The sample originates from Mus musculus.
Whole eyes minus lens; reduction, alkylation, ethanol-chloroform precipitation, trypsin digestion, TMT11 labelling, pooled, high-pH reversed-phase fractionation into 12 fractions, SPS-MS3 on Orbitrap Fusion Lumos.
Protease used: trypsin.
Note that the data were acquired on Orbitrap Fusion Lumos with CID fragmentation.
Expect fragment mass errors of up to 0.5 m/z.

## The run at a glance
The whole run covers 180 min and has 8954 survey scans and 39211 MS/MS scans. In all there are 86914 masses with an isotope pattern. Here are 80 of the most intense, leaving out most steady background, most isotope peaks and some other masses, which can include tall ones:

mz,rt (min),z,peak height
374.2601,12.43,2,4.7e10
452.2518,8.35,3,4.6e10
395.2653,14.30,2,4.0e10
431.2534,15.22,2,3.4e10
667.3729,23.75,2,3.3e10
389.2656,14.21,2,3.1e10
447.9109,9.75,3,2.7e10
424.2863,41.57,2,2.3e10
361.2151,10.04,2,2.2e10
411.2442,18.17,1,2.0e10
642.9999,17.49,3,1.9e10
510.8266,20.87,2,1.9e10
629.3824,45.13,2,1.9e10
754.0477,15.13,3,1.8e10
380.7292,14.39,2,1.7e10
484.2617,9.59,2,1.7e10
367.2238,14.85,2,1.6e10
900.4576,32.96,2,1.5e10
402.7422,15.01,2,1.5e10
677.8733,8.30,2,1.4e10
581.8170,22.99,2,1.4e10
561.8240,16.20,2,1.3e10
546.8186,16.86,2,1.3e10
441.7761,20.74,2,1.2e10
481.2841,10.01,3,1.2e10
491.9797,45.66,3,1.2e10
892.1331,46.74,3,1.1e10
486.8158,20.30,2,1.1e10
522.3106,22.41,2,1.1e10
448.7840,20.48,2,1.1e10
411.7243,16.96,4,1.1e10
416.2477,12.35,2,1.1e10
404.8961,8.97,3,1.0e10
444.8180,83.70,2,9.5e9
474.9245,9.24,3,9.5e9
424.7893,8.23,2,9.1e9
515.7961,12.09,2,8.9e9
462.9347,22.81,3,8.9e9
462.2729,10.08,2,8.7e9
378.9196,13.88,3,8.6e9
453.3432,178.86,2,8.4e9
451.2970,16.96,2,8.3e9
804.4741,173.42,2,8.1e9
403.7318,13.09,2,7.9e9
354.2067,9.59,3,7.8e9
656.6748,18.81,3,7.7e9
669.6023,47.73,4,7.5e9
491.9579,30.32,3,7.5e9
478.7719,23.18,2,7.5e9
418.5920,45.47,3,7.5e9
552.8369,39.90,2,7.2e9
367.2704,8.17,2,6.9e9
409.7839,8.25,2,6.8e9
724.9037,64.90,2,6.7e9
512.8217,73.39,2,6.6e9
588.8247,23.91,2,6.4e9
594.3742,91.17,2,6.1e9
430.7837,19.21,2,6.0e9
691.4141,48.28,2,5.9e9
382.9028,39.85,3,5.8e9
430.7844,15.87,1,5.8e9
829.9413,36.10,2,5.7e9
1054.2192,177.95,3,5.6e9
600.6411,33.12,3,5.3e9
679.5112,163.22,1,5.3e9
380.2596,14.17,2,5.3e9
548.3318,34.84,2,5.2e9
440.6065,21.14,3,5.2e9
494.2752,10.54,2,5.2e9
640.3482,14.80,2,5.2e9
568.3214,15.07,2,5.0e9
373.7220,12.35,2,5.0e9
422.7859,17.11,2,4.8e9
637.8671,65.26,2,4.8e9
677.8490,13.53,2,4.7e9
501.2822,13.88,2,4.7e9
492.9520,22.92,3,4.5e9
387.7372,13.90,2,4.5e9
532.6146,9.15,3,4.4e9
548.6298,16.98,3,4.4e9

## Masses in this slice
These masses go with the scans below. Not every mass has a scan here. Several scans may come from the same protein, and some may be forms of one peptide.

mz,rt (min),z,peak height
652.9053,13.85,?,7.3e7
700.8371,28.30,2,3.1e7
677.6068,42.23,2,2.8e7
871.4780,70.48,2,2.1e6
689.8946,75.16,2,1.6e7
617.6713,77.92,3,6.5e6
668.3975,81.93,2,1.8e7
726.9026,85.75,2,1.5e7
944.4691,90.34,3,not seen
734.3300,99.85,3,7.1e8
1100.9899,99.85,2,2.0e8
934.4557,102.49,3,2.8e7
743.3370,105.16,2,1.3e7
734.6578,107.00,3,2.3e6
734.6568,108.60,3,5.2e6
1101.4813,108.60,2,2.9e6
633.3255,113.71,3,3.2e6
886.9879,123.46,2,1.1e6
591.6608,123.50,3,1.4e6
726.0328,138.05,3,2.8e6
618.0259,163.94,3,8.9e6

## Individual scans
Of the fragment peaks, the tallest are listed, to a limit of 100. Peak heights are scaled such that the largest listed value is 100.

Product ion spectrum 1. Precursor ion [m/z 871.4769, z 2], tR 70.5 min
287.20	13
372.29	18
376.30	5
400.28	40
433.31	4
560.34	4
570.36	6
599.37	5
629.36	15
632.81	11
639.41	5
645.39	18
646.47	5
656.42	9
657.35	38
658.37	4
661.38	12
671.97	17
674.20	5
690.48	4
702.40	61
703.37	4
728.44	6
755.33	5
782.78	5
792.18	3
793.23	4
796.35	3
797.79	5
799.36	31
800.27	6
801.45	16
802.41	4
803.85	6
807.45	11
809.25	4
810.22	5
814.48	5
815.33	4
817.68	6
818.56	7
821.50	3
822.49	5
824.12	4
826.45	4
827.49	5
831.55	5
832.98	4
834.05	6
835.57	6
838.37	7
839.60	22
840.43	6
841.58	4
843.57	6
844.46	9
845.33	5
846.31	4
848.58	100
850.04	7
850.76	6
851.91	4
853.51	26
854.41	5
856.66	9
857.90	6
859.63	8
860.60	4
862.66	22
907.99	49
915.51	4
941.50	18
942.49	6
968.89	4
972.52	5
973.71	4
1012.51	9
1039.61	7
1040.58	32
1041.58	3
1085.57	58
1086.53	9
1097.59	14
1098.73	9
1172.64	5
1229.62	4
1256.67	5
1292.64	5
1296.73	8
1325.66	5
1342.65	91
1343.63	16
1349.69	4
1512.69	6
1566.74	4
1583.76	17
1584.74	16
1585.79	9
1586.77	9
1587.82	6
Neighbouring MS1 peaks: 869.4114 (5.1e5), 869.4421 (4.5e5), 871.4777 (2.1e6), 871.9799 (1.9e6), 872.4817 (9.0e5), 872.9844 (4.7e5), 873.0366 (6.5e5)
Peak labels: -
Best candidate: no confident match

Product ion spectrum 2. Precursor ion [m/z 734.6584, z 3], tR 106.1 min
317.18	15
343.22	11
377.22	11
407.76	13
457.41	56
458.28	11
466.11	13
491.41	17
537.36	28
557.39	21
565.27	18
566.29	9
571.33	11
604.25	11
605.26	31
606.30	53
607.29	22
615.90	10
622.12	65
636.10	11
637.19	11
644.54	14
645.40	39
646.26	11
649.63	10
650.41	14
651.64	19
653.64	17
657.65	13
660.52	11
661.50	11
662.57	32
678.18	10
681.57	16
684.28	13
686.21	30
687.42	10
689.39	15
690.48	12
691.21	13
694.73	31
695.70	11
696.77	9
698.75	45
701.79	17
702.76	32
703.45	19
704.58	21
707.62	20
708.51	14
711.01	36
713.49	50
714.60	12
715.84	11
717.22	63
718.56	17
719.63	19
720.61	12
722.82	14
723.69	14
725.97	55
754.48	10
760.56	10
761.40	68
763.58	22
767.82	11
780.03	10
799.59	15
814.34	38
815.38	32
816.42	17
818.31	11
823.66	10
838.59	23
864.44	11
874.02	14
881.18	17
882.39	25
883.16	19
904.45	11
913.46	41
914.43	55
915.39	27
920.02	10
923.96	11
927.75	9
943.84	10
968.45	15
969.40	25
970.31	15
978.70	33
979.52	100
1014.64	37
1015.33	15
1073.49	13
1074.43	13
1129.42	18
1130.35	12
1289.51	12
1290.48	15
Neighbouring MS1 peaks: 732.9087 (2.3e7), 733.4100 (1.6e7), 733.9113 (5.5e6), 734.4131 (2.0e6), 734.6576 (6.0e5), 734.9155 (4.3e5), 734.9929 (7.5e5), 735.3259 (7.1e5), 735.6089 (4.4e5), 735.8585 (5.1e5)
Peak labels:
y3: 317.18
b3: 557.39
y9²⁺: 565.27
y5: 606.30
y5+i: 607.29
y10²⁺: 645.40
b4: 686.21
y11²⁺: 694.73
b5: 814.34
y7: 882.39
b6: 913.46
y8: 969.40
y8+i: 970.31
b14²⁺: 978.70
b15²⁺: 1014.64
b7: 1073.49
y9: 1129.42
y9+i: 1130.35
y10: 1289.51
Best candidate: [+229.1629]-NNVEQVC[+57.0215]C[+57.0215]SFEC[+57.0215]Q[+0.9840]AAR (fairly confident)

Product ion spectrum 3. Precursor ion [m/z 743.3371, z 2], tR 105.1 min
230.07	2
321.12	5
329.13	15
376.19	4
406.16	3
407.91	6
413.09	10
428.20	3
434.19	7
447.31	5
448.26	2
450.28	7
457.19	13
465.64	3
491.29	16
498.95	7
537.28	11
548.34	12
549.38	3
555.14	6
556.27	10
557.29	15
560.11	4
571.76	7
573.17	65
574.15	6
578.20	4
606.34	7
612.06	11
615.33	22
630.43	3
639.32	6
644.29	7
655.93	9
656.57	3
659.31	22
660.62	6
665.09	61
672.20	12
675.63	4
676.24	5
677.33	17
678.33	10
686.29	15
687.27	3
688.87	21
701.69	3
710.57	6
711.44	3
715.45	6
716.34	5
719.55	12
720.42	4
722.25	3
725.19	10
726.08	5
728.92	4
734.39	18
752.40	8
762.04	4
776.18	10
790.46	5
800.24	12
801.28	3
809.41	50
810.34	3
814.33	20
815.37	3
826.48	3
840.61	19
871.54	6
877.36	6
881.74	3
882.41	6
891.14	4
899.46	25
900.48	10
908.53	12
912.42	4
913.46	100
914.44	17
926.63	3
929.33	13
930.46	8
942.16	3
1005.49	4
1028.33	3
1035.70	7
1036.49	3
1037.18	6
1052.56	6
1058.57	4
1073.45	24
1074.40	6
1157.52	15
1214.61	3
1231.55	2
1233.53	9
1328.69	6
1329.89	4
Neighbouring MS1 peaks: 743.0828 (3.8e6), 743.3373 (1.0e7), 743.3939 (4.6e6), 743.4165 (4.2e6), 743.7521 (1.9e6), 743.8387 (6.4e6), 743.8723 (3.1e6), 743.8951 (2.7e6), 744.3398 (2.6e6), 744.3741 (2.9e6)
Compared with scan 2, the neutral mass is about 716.29 Da lighter. The peaks in common include that scan's b3, b4, b5, b6 and b7. Shifted by that mass: that scan's y9 to 413.09 (y3 here), y10 to 573.17 (y4 here).
Peak labels:
y3: 413.09
y4-H2O: 555.14
b3: 557.29
y4: 573.17
y4+i: 574.15
y5: 672.20
b4: 686.29
b4+i: 687.27
prec-H2O²⁺: 734.39
y6: 800.24
y6+i: 801.28
b5: 814.33
b5+i: 815.37
b6: 913.46
b6+i: 914.44
y7: 929.33
y7+i: 930.46
y8: 1028.33
b7: 1073.45
b7+i: 1074.40
b8: 1233.53
Best candidate: [+229.1629]-NNVEQVC[+57.0215]C[+57.0215]SF (confident)

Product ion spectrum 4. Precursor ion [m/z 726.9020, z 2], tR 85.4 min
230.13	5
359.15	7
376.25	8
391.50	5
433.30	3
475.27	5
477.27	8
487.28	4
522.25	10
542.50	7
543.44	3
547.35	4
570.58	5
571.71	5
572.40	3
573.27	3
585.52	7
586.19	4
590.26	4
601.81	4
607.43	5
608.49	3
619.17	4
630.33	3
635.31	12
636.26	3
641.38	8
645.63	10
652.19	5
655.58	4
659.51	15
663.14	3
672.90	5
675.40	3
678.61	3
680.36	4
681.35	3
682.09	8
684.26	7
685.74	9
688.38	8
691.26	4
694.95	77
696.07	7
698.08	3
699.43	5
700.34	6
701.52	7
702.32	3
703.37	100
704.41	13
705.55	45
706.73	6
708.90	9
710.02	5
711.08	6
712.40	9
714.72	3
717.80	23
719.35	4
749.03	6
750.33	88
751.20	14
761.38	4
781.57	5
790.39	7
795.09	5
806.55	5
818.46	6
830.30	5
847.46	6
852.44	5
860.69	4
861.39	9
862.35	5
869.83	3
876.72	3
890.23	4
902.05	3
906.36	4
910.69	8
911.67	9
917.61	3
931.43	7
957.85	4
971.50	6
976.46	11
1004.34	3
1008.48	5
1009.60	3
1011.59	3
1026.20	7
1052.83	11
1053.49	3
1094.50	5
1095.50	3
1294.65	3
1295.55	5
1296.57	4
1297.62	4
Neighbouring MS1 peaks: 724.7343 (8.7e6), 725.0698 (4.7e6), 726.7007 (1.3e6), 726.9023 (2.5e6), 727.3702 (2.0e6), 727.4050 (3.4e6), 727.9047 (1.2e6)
Peak labels:
b1: 359.15
y1: 376.25
y2: 477.27
b2: 522.25
b3: 635.31
b3+i: 636.26
y4: 703.37
y4+i: 704.41
prec-H2O²⁺: 717.80
b4: 750.33
b4+i: 751.20
y5: 818.46
b5: 847.46
y6: 931.43
b6: 976.46
y7: 1094.50
y7+i: 1095.50
Best candidate: [+229.1629]-EYIDPETK[+229.1629] (confident)

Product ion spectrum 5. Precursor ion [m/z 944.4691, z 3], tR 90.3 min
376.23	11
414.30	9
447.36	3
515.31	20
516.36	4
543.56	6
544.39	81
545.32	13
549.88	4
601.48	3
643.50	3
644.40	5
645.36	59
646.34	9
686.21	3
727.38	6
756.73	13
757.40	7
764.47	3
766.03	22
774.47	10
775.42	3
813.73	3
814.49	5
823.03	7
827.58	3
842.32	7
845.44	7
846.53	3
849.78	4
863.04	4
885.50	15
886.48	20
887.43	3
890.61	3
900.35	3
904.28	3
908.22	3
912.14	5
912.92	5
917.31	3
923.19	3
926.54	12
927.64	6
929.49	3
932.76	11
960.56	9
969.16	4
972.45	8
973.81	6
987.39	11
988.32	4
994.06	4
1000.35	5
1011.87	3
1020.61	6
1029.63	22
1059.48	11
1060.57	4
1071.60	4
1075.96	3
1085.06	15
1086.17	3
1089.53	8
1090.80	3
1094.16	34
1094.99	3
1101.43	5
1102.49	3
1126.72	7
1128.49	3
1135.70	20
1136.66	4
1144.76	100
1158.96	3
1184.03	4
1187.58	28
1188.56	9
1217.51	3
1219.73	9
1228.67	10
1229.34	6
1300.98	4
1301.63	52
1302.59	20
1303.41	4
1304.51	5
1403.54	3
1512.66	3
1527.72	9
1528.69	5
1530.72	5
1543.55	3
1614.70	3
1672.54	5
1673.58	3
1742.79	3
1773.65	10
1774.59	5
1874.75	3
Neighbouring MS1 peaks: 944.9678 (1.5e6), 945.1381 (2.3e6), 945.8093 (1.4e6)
Peak labels:
y1: 376.23
b2: 414.30
y2: 447.36
b3: 515.31
b3+i: 516.36
y3: 544.39
y3+i: 545.32
y4: 645.36
y4+i: 646.34
b5: 727.38
b14²⁺: 764.47
y12²⁺: 766.03
y5: 774.47
y5+i: 775.42
b6: 814.49
y13²⁺: 823.03
y6: 845.44
y6+i: 846.53
b7: 885.50
y7: 960.56
b8: 972.45
b18²⁺: 994.06
b19²⁺: 1029.63
b9: 1059.48
b9+i: 1060.57
y8-H2O: 1071.60
b20-H2O²⁺: 1085.06
y8: 1089.53
b20²⁺: 1094.16
b21-H2O²⁺: 1135.70
b21²⁺: 1144.76
y21²⁺: 1158.96
b22-H2O²⁺: 1184.03
b11: 1187.58
b11+i: 1188.56
y9: 1217.51
b23-H2O²⁺: 1219.73
b23²⁺: 1228.67
b12: 1301.63
b12+i: 1302.59
b14: 1527.72
b14+i: 1528.69
y12: 1530.72
b15: 1614.70
b16: 1742.79
Best candidate: [+229.1629]-ALTPDSASSGANPESQEDAETPAK[+229.1629] (confident)

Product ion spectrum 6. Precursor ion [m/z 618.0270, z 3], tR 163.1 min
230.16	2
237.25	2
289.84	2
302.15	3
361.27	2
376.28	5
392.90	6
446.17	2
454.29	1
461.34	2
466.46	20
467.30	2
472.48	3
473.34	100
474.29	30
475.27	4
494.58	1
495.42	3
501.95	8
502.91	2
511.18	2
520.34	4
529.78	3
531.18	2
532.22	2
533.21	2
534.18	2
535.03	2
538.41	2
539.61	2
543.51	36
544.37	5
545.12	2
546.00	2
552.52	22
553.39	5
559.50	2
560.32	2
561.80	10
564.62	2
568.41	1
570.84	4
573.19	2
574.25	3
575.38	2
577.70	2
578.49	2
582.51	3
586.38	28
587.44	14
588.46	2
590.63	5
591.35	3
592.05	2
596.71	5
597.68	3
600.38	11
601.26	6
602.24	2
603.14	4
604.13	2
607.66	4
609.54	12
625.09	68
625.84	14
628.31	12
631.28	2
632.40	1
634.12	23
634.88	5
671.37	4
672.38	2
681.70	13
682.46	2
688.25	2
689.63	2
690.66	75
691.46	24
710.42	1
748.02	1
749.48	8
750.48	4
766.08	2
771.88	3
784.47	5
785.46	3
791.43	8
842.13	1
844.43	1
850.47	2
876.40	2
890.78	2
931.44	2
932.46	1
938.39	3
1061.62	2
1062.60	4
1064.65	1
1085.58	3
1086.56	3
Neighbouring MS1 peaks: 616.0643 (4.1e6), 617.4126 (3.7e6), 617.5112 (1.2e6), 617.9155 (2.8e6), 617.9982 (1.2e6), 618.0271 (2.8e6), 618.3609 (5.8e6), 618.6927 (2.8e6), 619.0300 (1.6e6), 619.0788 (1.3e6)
Peak labels:
y1: 376.28
b6²⁺: 466.46
y2: 473.34
y2+i: 474.29
b8-H2O²⁺ or b3: 543.51
b8²⁺: 552.52
y3: 586.38
y3+i: 587.44
y8²⁺: 591.35
b9-H2O²⁺: 625.09
b9²⁺: 634.12
b4: 671.37
b4+i: 672.38
b10²⁺: 690.66
y4: 749.48
y4+i: 750.48
b5: 784.47
b5+i: 785.46
b6: 931.44
b6+i: 932.46
b8-H2O: 1085.58
Best candidate: [+229.1629]-EALQLM[+15.9949]ATYLPK[+229.1629] (confident)

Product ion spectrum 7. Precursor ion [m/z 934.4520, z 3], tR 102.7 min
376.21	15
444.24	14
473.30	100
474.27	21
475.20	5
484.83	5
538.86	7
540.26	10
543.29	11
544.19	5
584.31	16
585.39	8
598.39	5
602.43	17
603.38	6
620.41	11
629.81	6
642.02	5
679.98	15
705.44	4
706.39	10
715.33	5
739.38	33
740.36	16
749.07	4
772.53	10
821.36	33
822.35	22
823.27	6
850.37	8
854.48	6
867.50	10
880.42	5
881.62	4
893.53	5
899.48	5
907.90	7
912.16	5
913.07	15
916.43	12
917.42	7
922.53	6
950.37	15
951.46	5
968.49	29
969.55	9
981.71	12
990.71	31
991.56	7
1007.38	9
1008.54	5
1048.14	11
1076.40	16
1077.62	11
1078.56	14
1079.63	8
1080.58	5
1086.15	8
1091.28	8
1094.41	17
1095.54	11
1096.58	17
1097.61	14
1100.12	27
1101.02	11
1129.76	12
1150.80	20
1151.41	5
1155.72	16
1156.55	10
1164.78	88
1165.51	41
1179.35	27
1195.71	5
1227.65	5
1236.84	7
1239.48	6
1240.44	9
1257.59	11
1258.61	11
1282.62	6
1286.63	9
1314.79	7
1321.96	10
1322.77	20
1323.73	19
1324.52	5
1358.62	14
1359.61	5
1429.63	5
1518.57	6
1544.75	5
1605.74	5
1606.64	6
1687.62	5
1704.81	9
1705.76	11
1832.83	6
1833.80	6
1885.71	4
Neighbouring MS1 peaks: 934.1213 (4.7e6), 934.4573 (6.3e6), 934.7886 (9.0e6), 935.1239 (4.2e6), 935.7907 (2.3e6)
Peak labels:
y1: 376.21
b2: 444.24
y2: 473.30
y2+i: 474.27
y6²⁺: 484.83
b3: 543.29
b3+i: 544.19
y3-H2O: 584.31
y3-H2O+i: 585.39
y8²⁺: 598.39
y3: 602.43
y3+i: 603.38
y9²⁺: 642.02
b10²⁺: 679.98
b4: 706.39
y4: 739.38
y4+i: 740.36
y11²⁺: 772.53
b5: 821.36
b5+i: 822.35
y5-NH3: 850.37
y5: 867.50
b14-H2O²⁺: 907.90
b6: 950.37
y6: 968.49
y6+i: 969.55
y15²⁺: 990.71
b7: 1007.38
b7+i: 1008.54
y16²⁺: 1048.14
b8-H2O: 1076.40
y7-H2O: 1078.56
y7-H2O+i: 1079.63
b8: 1094.41
b8+i: 1095.54
y7: 1096.58
y7+i: 1097.61
b17²⁺: 1100.12
y17²⁺: 1129.76
b18-H2O²⁺: 1155.72
b18²⁺: 1164.78
y18²⁺: 1179.35
y8: 1195.71
y19-H2O²⁺: 1227.65
b9-H2O: 1239.48
b9: 1257.59
b9+i: 1258.61
y9: 1282.62
b10: 1358.62
b10+i: 1359.61
b11: 1518.57
b12: 1605.74
b13: 1704.81
b13+i: 1705.76
b14: 1832.83
Best candidate: [+229.1629]-VDVYDEGSYTC[+57.0215]SVQTQHEPK[+229.1629] picked at isotope +1 (fairly confident)

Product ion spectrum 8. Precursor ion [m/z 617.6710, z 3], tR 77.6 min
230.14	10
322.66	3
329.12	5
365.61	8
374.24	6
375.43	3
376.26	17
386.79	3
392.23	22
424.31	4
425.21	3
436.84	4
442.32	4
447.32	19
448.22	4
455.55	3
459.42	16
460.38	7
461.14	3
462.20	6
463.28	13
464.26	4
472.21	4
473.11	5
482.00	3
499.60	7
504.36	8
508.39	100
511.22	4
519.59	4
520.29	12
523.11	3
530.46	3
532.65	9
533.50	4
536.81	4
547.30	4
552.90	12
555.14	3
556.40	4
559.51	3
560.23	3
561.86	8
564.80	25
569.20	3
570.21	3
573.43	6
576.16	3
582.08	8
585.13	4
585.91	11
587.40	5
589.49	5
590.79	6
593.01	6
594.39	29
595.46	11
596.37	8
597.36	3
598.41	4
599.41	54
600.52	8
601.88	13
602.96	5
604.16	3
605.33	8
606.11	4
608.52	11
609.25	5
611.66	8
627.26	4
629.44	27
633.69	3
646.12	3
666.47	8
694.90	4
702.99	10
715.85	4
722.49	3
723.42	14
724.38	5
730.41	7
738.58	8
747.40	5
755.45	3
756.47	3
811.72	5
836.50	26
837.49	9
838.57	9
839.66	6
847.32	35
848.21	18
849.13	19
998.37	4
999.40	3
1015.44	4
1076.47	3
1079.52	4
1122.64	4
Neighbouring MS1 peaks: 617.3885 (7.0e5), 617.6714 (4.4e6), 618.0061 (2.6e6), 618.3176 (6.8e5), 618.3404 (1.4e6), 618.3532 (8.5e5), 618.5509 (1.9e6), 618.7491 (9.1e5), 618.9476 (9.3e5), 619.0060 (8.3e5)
Peak labels:
y1: 376.26
y2: 447.32
y2+i: 448.22
b6²⁺: 508.39
b7²⁺: 564.80
y3: 594.39
y3+i: 595.46
prec-H2O³⁺: 611.66
b8²⁺: 629.44
b9²⁺: 702.99
y4: 723.42
y4+i: 724.38
y5: 836.50
y5+i: 837.49
b6: 1015.44
y7: 1079.52
Best candidate: [+229.1629]-EREQQDLEFAK[+229.1629] (confident)

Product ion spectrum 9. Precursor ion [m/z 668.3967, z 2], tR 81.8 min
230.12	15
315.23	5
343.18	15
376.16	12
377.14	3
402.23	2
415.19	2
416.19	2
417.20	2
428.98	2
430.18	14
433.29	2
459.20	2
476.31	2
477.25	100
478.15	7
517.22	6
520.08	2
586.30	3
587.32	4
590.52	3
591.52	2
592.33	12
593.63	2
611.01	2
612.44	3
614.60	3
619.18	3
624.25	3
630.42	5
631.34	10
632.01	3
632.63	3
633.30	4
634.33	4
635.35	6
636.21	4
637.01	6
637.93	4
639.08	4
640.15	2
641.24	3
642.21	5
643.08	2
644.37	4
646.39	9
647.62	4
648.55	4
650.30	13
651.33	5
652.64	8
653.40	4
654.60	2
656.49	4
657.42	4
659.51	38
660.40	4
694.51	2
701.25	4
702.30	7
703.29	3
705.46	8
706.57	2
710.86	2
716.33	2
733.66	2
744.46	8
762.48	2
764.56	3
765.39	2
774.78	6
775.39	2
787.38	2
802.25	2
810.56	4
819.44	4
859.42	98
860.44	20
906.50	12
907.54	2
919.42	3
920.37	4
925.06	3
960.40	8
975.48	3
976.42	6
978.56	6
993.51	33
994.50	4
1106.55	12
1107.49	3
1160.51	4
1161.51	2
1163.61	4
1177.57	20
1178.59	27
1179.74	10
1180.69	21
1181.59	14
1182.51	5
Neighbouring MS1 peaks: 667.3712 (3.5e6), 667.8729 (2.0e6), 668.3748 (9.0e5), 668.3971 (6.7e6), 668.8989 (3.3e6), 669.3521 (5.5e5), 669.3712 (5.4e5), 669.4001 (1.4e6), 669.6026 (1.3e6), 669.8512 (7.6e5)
Peak labels:
a1: 315.23
b1: 343.18
y1: 376.16
y1+i: 377.14
a2: 402.23
b2: 430.18
y2: 477.25
y2+i: 478.15
b3: 517.22
y3: 592.33
b4: 631.34
prec-H2O²⁺: 659.51
y4: 705.46
y4+i: 706.57
b5: 744.46
y5: 819.44
b6: 859.42
b6+i: 860.44
y6: 906.50
y6+i: 907.54
b7: 960.40
y7-H2O: 975.48
y7: 993.51
y7+i: 994.50
Best candidate: [+229.1629]-LSSNLDTK[+229.1629] (confident)

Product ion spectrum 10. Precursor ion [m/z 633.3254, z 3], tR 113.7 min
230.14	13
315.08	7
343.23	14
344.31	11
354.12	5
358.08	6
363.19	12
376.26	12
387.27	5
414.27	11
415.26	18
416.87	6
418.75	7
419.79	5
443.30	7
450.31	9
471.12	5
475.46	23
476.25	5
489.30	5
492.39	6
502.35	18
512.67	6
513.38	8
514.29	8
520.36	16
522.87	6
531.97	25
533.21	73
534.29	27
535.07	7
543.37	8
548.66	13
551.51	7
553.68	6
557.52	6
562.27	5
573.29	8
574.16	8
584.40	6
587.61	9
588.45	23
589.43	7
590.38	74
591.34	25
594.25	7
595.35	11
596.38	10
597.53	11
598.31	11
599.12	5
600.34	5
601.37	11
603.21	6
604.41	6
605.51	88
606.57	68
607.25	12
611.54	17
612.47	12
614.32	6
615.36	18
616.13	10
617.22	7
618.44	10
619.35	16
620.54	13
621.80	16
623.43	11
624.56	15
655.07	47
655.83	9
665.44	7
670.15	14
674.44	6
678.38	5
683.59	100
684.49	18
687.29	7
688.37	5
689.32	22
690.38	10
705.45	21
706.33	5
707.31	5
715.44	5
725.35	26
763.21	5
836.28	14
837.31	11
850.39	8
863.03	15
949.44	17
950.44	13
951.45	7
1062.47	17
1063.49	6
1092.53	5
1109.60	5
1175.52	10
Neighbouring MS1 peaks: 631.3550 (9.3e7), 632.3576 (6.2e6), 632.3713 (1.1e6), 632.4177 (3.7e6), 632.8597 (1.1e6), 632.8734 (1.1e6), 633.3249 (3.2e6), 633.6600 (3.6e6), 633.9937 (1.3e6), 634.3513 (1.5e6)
Peak labels:
y7²⁺: 418.75
y8²⁺ or b9²⁺: 475.46
b10²⁺: 531.97
y4: 533.21
y4+i: 534.29
y5: 590.38
y5+i: 591.34
b11²⁺: 605.51
b5: 619.35
b12²⁺: 655.07
b13²⁺ or y13²⁺: 683.59
y6: 689.32
y6+i: 690.38
y7: 836.28
b8: 850.39
y8 or b9: 949.44
b10: 1062.47
b10+i: 1063.49
y11-NH3: 1175.52
Best candidate: [+229.1629]-GTGSSSSGVLM[+15.9949]VGPNFR (confident)

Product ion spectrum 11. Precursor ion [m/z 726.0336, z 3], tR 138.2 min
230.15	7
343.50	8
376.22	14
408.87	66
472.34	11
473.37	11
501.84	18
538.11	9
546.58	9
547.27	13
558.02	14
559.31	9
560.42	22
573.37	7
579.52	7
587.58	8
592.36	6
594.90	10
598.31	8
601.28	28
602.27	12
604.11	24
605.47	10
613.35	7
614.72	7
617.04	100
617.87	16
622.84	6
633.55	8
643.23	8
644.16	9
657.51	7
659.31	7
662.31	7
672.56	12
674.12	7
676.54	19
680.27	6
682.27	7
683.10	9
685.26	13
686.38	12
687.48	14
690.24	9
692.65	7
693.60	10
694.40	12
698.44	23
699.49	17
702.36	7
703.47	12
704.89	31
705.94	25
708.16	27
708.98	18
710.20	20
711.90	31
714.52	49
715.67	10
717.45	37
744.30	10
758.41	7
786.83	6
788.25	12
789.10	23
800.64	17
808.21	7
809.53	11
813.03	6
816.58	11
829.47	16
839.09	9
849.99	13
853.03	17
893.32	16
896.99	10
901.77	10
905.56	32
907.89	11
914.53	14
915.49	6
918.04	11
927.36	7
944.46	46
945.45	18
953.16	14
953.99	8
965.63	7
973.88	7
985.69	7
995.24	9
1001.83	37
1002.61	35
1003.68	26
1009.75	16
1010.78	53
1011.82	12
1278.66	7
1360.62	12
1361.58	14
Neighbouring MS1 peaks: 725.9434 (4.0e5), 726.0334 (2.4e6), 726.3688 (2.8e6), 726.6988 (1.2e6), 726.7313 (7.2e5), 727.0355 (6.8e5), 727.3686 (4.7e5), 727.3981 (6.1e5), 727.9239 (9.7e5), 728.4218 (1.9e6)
Peak labels:
y6²⁺: 408.87
b2: 472.34
y8²⁺: 501.84
a3: 573.37
b3: 601.28
b3+i: 602.27
y10²⁺: 617.04
b4: 698.44
y5: 703.47
y6: 816.58
b5: 829.47
y14²⁺: 853.03
y7-NH3: 914.53
y7-NH3+i: 915.49
b6: 944.46
b6+i: 945.45
b14²⁺: 953.16
b15²⁺: 1001.83
b10: 1360.62
Best candidate: [+229.1629]-LEEPMDTEADLQFRPR (confident)

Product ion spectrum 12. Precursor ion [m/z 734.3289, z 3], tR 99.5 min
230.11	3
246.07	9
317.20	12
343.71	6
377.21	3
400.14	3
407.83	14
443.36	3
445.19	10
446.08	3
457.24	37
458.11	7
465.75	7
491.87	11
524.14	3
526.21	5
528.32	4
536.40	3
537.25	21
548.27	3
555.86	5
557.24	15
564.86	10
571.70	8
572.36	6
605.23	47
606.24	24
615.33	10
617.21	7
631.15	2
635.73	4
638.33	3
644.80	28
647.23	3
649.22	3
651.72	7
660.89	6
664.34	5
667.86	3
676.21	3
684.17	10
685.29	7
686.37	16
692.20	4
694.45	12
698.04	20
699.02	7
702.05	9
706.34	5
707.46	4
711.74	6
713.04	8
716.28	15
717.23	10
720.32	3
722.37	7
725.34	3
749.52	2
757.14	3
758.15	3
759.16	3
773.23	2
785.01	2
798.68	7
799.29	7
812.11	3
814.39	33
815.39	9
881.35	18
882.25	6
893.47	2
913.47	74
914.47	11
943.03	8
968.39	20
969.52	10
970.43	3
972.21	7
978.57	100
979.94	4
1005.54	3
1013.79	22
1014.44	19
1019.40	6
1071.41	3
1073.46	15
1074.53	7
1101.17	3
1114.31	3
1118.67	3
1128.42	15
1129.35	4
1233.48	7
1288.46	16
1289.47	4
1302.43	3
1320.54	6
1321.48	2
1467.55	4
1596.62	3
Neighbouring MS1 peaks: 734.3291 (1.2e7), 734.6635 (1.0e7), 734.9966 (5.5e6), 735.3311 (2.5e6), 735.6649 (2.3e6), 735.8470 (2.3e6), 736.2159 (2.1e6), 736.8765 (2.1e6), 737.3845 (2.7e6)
Against scan 2, this peptide measures about 0.99 Da lighter. Shared peaks include that scan's b4, b5, b6, b7, b14²⁺, y3, y9²⁺ and y11²⁺.
Peak labels:
y2: 246.07
y3: 317.20
b5²⁺: 407.83
y4: 445.19
y4+i: 446.08
b6²⁺: 457.24
b7²⁺: 537.25
b3: 557.24
y9²⁺: 564.86
y5: 605.23
y5+i: 606.24
b8²⁺: 617.21
y10²⁺: 644.80
b9²⁺: 660.89
b4: 686.37
y11²⁺: 694.45
y6-H2O: 716.28
b10-H2O²⁺: 725.34
b5: 814.39
b5+i: 815.39
y7: 881.35
y7+i: 882.25
b6: 913.47
b6+i: 914.47
b13²⁺: 943.03
y8: 968.39
y8+i: 969.52
b14²⁺: 978.57
b15²⁺: 1013.79
b7: 1073.46
b7+i: 1074.53
y9: 1128.42
y9+i: 1129.35
b8: 1233.48
y10: 1288.46
y10+i: 1289.47
b9: 1320.54
b9+i: 1321.48
b10: 1467.55
b11: 1596.62
Best candidate: [+229.1629]-NNVEQVC[+57.0215]C[+57.0215]SFEC[+57.0215]QAAR (confident)

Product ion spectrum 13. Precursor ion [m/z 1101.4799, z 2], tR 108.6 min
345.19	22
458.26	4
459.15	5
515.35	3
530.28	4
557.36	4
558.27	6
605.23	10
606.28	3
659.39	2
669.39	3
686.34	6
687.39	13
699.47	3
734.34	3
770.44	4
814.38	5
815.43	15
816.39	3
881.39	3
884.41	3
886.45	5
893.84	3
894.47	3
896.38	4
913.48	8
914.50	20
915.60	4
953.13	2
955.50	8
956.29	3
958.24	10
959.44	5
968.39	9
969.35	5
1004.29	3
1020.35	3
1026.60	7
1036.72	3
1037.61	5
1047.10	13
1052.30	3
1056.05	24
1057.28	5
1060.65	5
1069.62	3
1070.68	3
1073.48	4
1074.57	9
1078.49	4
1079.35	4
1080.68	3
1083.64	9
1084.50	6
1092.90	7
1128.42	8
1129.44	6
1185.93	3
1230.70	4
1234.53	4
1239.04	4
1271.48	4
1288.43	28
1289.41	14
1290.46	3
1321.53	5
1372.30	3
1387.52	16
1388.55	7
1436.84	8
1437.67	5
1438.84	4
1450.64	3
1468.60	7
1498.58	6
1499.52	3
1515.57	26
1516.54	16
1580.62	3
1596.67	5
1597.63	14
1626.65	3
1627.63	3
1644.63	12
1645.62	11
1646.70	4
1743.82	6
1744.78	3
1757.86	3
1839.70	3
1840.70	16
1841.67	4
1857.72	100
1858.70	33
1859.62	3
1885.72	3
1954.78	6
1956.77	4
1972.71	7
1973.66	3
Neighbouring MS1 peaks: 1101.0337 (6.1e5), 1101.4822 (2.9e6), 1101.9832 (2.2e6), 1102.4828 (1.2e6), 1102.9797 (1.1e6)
Compared with scan 12, this peptide measures about 0.98 Da heavier. The peaks in common include that scan's y5, y7, y8, y9 and y10.
Peak labels:
b1: 345.19
b2: 459.15
a3: 530.28
b3: 558.27
y5: 605.23
y5+i: 606.28
a4: 659.39
b4-H2O: 669.39
b4: 687.39
y6: 734.34
b5: 815.43
b5+i: 816.39
y7: 881.39
a6: 886.45
b6-H2O: 896.38
b6: 914.50
b6+i: 915.60
y8: 968.39
y8+i: 969.35
b7: 1074.57
y9: 1128.42
y9+i: 1129.44
b8: 1234.53
y10-NH3: 1271.48
y10: 1288.43
y10+i: 1289.41
b9: 1321.53
y11: 1387.52
y11+i: 1388.55
b10-H2O: 1450.64
b10: 1468.60
y12-NH3: 1498.58
y12-NH3+i: 1499.52
y12: 1515.57
y12+i: 1516.54
b11-NH3: 1580.62
b11: 1597.63
y13-H2O: 1626.65
y13: 1644.63
y13+i: 1645.62
y14: 1743.82
y14+i: 1744.78
y15-H2O: 1839.70
y15-NH3: 1840.70
y15-NH3+i: 1841.67
y15: 1857.72
y15+i: 1858.70
b13: 1885.72
b14: 1956.77
Best candidate: [+229.1629]-N[+0.9840]NVEQVC[+57.0215]C[+57.0215]SFEC[+57.0215]QAAR (fairly confident); [+229.1629]-NN[+0.9840]VEQVC[+57.0215]C[+57.0215]SFEC[+57.0215]QAAR (doubtful)

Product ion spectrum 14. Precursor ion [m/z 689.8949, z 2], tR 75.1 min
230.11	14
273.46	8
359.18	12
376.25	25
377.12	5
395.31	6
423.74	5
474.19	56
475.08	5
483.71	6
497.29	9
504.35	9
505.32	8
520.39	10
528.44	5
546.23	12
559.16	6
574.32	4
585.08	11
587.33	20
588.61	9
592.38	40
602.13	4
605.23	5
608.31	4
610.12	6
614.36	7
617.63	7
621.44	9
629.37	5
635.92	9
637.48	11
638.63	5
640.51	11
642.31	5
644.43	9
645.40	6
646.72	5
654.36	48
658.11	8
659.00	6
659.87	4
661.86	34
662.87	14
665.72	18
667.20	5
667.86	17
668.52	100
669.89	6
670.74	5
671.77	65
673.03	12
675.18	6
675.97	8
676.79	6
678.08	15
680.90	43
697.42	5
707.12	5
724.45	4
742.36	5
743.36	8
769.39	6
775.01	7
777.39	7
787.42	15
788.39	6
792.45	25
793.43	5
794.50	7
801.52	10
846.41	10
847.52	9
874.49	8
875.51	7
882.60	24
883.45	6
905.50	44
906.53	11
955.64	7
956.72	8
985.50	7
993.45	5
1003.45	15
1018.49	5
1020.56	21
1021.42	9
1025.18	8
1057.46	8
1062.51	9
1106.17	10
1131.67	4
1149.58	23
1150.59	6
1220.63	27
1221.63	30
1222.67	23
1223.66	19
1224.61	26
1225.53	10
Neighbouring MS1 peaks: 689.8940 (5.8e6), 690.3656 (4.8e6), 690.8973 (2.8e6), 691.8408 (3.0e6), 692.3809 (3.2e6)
Peak labels:
b1: 359.18
y1: 376.25
y1+i: 377.12
b2: 474.19
b2+i: 475.08
y2: 505.32
y3-H2O: 574.32
b3: 587.33
y3: 592.38
prec-H2O²⁺: 680.90
b5-H2O: 769.39
b5: 787.42
b5+i: 788.39
y5: 792.45
y5+i: 793.43
a6: 846.41
b6: 874.49
y6: 905.50
y6+i: 906.53
b7-H2O: 985.50
b7: 1003.45
y7: 1020.56
y7+i: 1021.42
Best candidate: [+229.1629]-EDLTVSEK[+229.1629] (confident)

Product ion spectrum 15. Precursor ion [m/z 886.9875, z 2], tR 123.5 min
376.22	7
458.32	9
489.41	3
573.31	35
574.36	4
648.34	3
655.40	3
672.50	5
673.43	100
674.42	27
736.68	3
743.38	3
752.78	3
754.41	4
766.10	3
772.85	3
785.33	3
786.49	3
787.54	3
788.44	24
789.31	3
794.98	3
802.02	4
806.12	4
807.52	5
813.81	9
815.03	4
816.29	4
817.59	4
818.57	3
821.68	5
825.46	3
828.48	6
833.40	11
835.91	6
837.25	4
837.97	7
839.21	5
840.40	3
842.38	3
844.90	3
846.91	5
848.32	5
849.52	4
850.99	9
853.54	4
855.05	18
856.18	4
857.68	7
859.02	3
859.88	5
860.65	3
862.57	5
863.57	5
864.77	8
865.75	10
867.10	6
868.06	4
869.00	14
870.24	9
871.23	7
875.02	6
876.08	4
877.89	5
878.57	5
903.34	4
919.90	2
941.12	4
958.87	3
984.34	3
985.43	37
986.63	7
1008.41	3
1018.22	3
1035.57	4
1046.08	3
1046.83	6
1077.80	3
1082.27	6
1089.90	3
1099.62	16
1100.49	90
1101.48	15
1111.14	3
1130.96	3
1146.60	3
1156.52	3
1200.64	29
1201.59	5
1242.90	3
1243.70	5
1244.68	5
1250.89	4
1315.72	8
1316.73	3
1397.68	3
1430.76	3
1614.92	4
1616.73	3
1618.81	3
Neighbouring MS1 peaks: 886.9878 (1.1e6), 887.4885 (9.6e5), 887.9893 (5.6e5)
Peak labels:
y1: 376.22
b2: 458.32
y2: 489.41
b3: 573.31
b3+i: 574.36
y4-H2O: 655.40
y4: 673.43
a5: 743.38
y5: 788.44
y5+i: 789.31
b7: 985.43
b7+i: 986.63
y8: 1099.62
b8: 1100.49
b8+i: 1101.48
y9: 1200.64
y9+i: 1201.59
y10: 1315.72
y10+i: 1316.73
b11: 1397.68
y11: 1430.76
Best candidate: [+229.1629]-IDDTPVDDPSLK[+229.1629] (confident)

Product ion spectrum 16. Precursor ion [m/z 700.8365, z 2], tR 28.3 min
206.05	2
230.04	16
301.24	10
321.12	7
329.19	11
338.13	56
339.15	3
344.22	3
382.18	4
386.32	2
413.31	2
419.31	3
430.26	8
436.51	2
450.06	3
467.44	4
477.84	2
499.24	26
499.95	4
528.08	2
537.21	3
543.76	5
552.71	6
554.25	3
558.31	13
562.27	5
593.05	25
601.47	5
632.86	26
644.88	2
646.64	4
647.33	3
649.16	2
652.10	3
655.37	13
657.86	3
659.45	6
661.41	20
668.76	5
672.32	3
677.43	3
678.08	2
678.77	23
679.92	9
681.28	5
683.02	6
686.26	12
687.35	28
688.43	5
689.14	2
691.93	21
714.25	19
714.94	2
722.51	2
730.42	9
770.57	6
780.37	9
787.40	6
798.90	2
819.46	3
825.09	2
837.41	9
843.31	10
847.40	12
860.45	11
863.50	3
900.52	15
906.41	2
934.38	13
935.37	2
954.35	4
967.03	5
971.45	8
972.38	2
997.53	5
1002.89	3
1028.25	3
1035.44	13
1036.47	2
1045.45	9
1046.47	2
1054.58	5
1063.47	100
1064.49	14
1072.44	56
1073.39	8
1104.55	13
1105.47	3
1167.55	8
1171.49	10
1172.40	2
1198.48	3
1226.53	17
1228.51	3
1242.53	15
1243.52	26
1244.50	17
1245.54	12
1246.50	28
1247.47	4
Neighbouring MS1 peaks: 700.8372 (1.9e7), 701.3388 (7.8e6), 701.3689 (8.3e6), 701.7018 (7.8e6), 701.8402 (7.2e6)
Peak labels:
a1: 301.24
y2-NH3: 321.12
b1: 329.19
y2: 338.13
b2: 430.26
y4: 554.25
b3: 558.31
b4: 687.35
b4+i: 688.43
prec-H2O²⁺: 691.93
y5: 714.25
y6: 843.31
b5: 847.40
a6: 906.41
b6: 934.38
b6+i: 935.37
y7-NH3: 954.35
y7: 971.45
y7+i: 972.38
a7: 1035.44
b7-H2O: 1045.45
b7: 1063.47
b7+i: 1064.49
y8: 1072.44
y8+i: 1073.39
a8: 1198.48
b8: 1226.53
Best candidate: [+229.1629]-VTQEC[+57.0215]SEYR (confident)

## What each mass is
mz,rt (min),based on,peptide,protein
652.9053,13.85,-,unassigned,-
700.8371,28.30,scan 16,[+229.1629]-VTQEC[+57.0215]SEYR,Evpl
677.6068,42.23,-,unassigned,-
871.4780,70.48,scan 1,unassigned,-
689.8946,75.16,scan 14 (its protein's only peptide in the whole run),[+229.1629]-EDLTVSEK[+229.1629],Gramd4 (rests on one peptide)
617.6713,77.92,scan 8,[+229.1629]-EREQQDLEFAK[+229.1629],Psmd3
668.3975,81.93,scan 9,[+229.1629]-LSSNLDTK[+229.1629],Evpl
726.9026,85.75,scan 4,[+229.1629]-EYIDPETK[+229.1629],Csnk1g3 (or a close relative)
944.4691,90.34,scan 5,[+229.1629]-ALTPDSASSGANPESQEDAETPAK[+229.1629],Plekho2
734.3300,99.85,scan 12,[+229.1629]-NNVEQVC[+57.0215]C[+57.0215]SFEC[+57.0215]QAAR,Col6a1
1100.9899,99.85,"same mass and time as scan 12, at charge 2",[+229.1629]-NNVEQVC[+57.0215]C[+57.0215]SFEC[+57.0215]QAAR,Col6a1
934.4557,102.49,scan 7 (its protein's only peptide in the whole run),[+229.1629]-VDVYDEGSYTC[+57.0215]SVQTQHEPK[+229.1629] picked at isotope +1,Lsamp (rests on one peptide)
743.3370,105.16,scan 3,[+229.1629]-NNVEQVC[+57.0215]C[+57.0215]SF,Col6a1
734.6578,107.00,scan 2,[+229.1629]-NNVEQVC[+57.0215]C[+57.0215]SFEC[+57.0215]Q[+0.9840]AAR,Col6a1
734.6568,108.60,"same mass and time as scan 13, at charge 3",[+229.1629]-N[+0.9840]NVEQVC[+57.0215]C[+57.0215]SFEC[+57.0215]QAAR (site uncertain),Col6a1
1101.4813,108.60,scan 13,[+229.1629]-N[+0.9840]NVEQVC[+57.0215]C[+57.0215]SFEC[+57.0215]QAAR (site uncertain),Col6a1
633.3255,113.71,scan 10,[+229.1629]-GTGSSSSGVLM[+15.9949]VGPNFR,Csnk1g3
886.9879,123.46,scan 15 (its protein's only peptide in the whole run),[+229.1629]-IDDTPVDDPSLK[+229.1629],Fbxl3 (rests on one peptide)
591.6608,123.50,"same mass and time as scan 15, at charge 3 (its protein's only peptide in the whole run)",[+229.1629]-IDDTPVDDPSLK[+229.1629],Fbxl3 (rests on one peptide)
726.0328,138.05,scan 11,[+229.1629]-LEEPMDTEADLQFRPR,Psmd3
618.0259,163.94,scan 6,[+229.1629]-EALQLM[+15.9949]ATYLPK[+229.1629],Psmd1

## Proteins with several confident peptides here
- Scans 2, 3, 12 and 13: 2 peptides of Collagen alpha-1(VI) chain (Col6a1, Q04857). These scans cover residues 240-255 of its 1025 residues.
- Scans 4 and 10: 2 peptides of Casein kinase I isoform gamma-3 (Csnk1g3, Q8C4X2). These scans cover residues 28-44 and 191-198 of its 424 residues. 1 of the peptides could also come from a close relative.
- Scans 8 and 11: 2 peptides of 26S proteasome non-ATPase regulatory subunit 3 (Psmd3, P14685). These scans cover residues 131-146 and 509-519 of its 530 residues.
- Scans 9 and 16: 2 peptides of Envoplakin (Evpl, Q9D952). These scans cover residues 126-134 and 352-359 of its 2035 residues.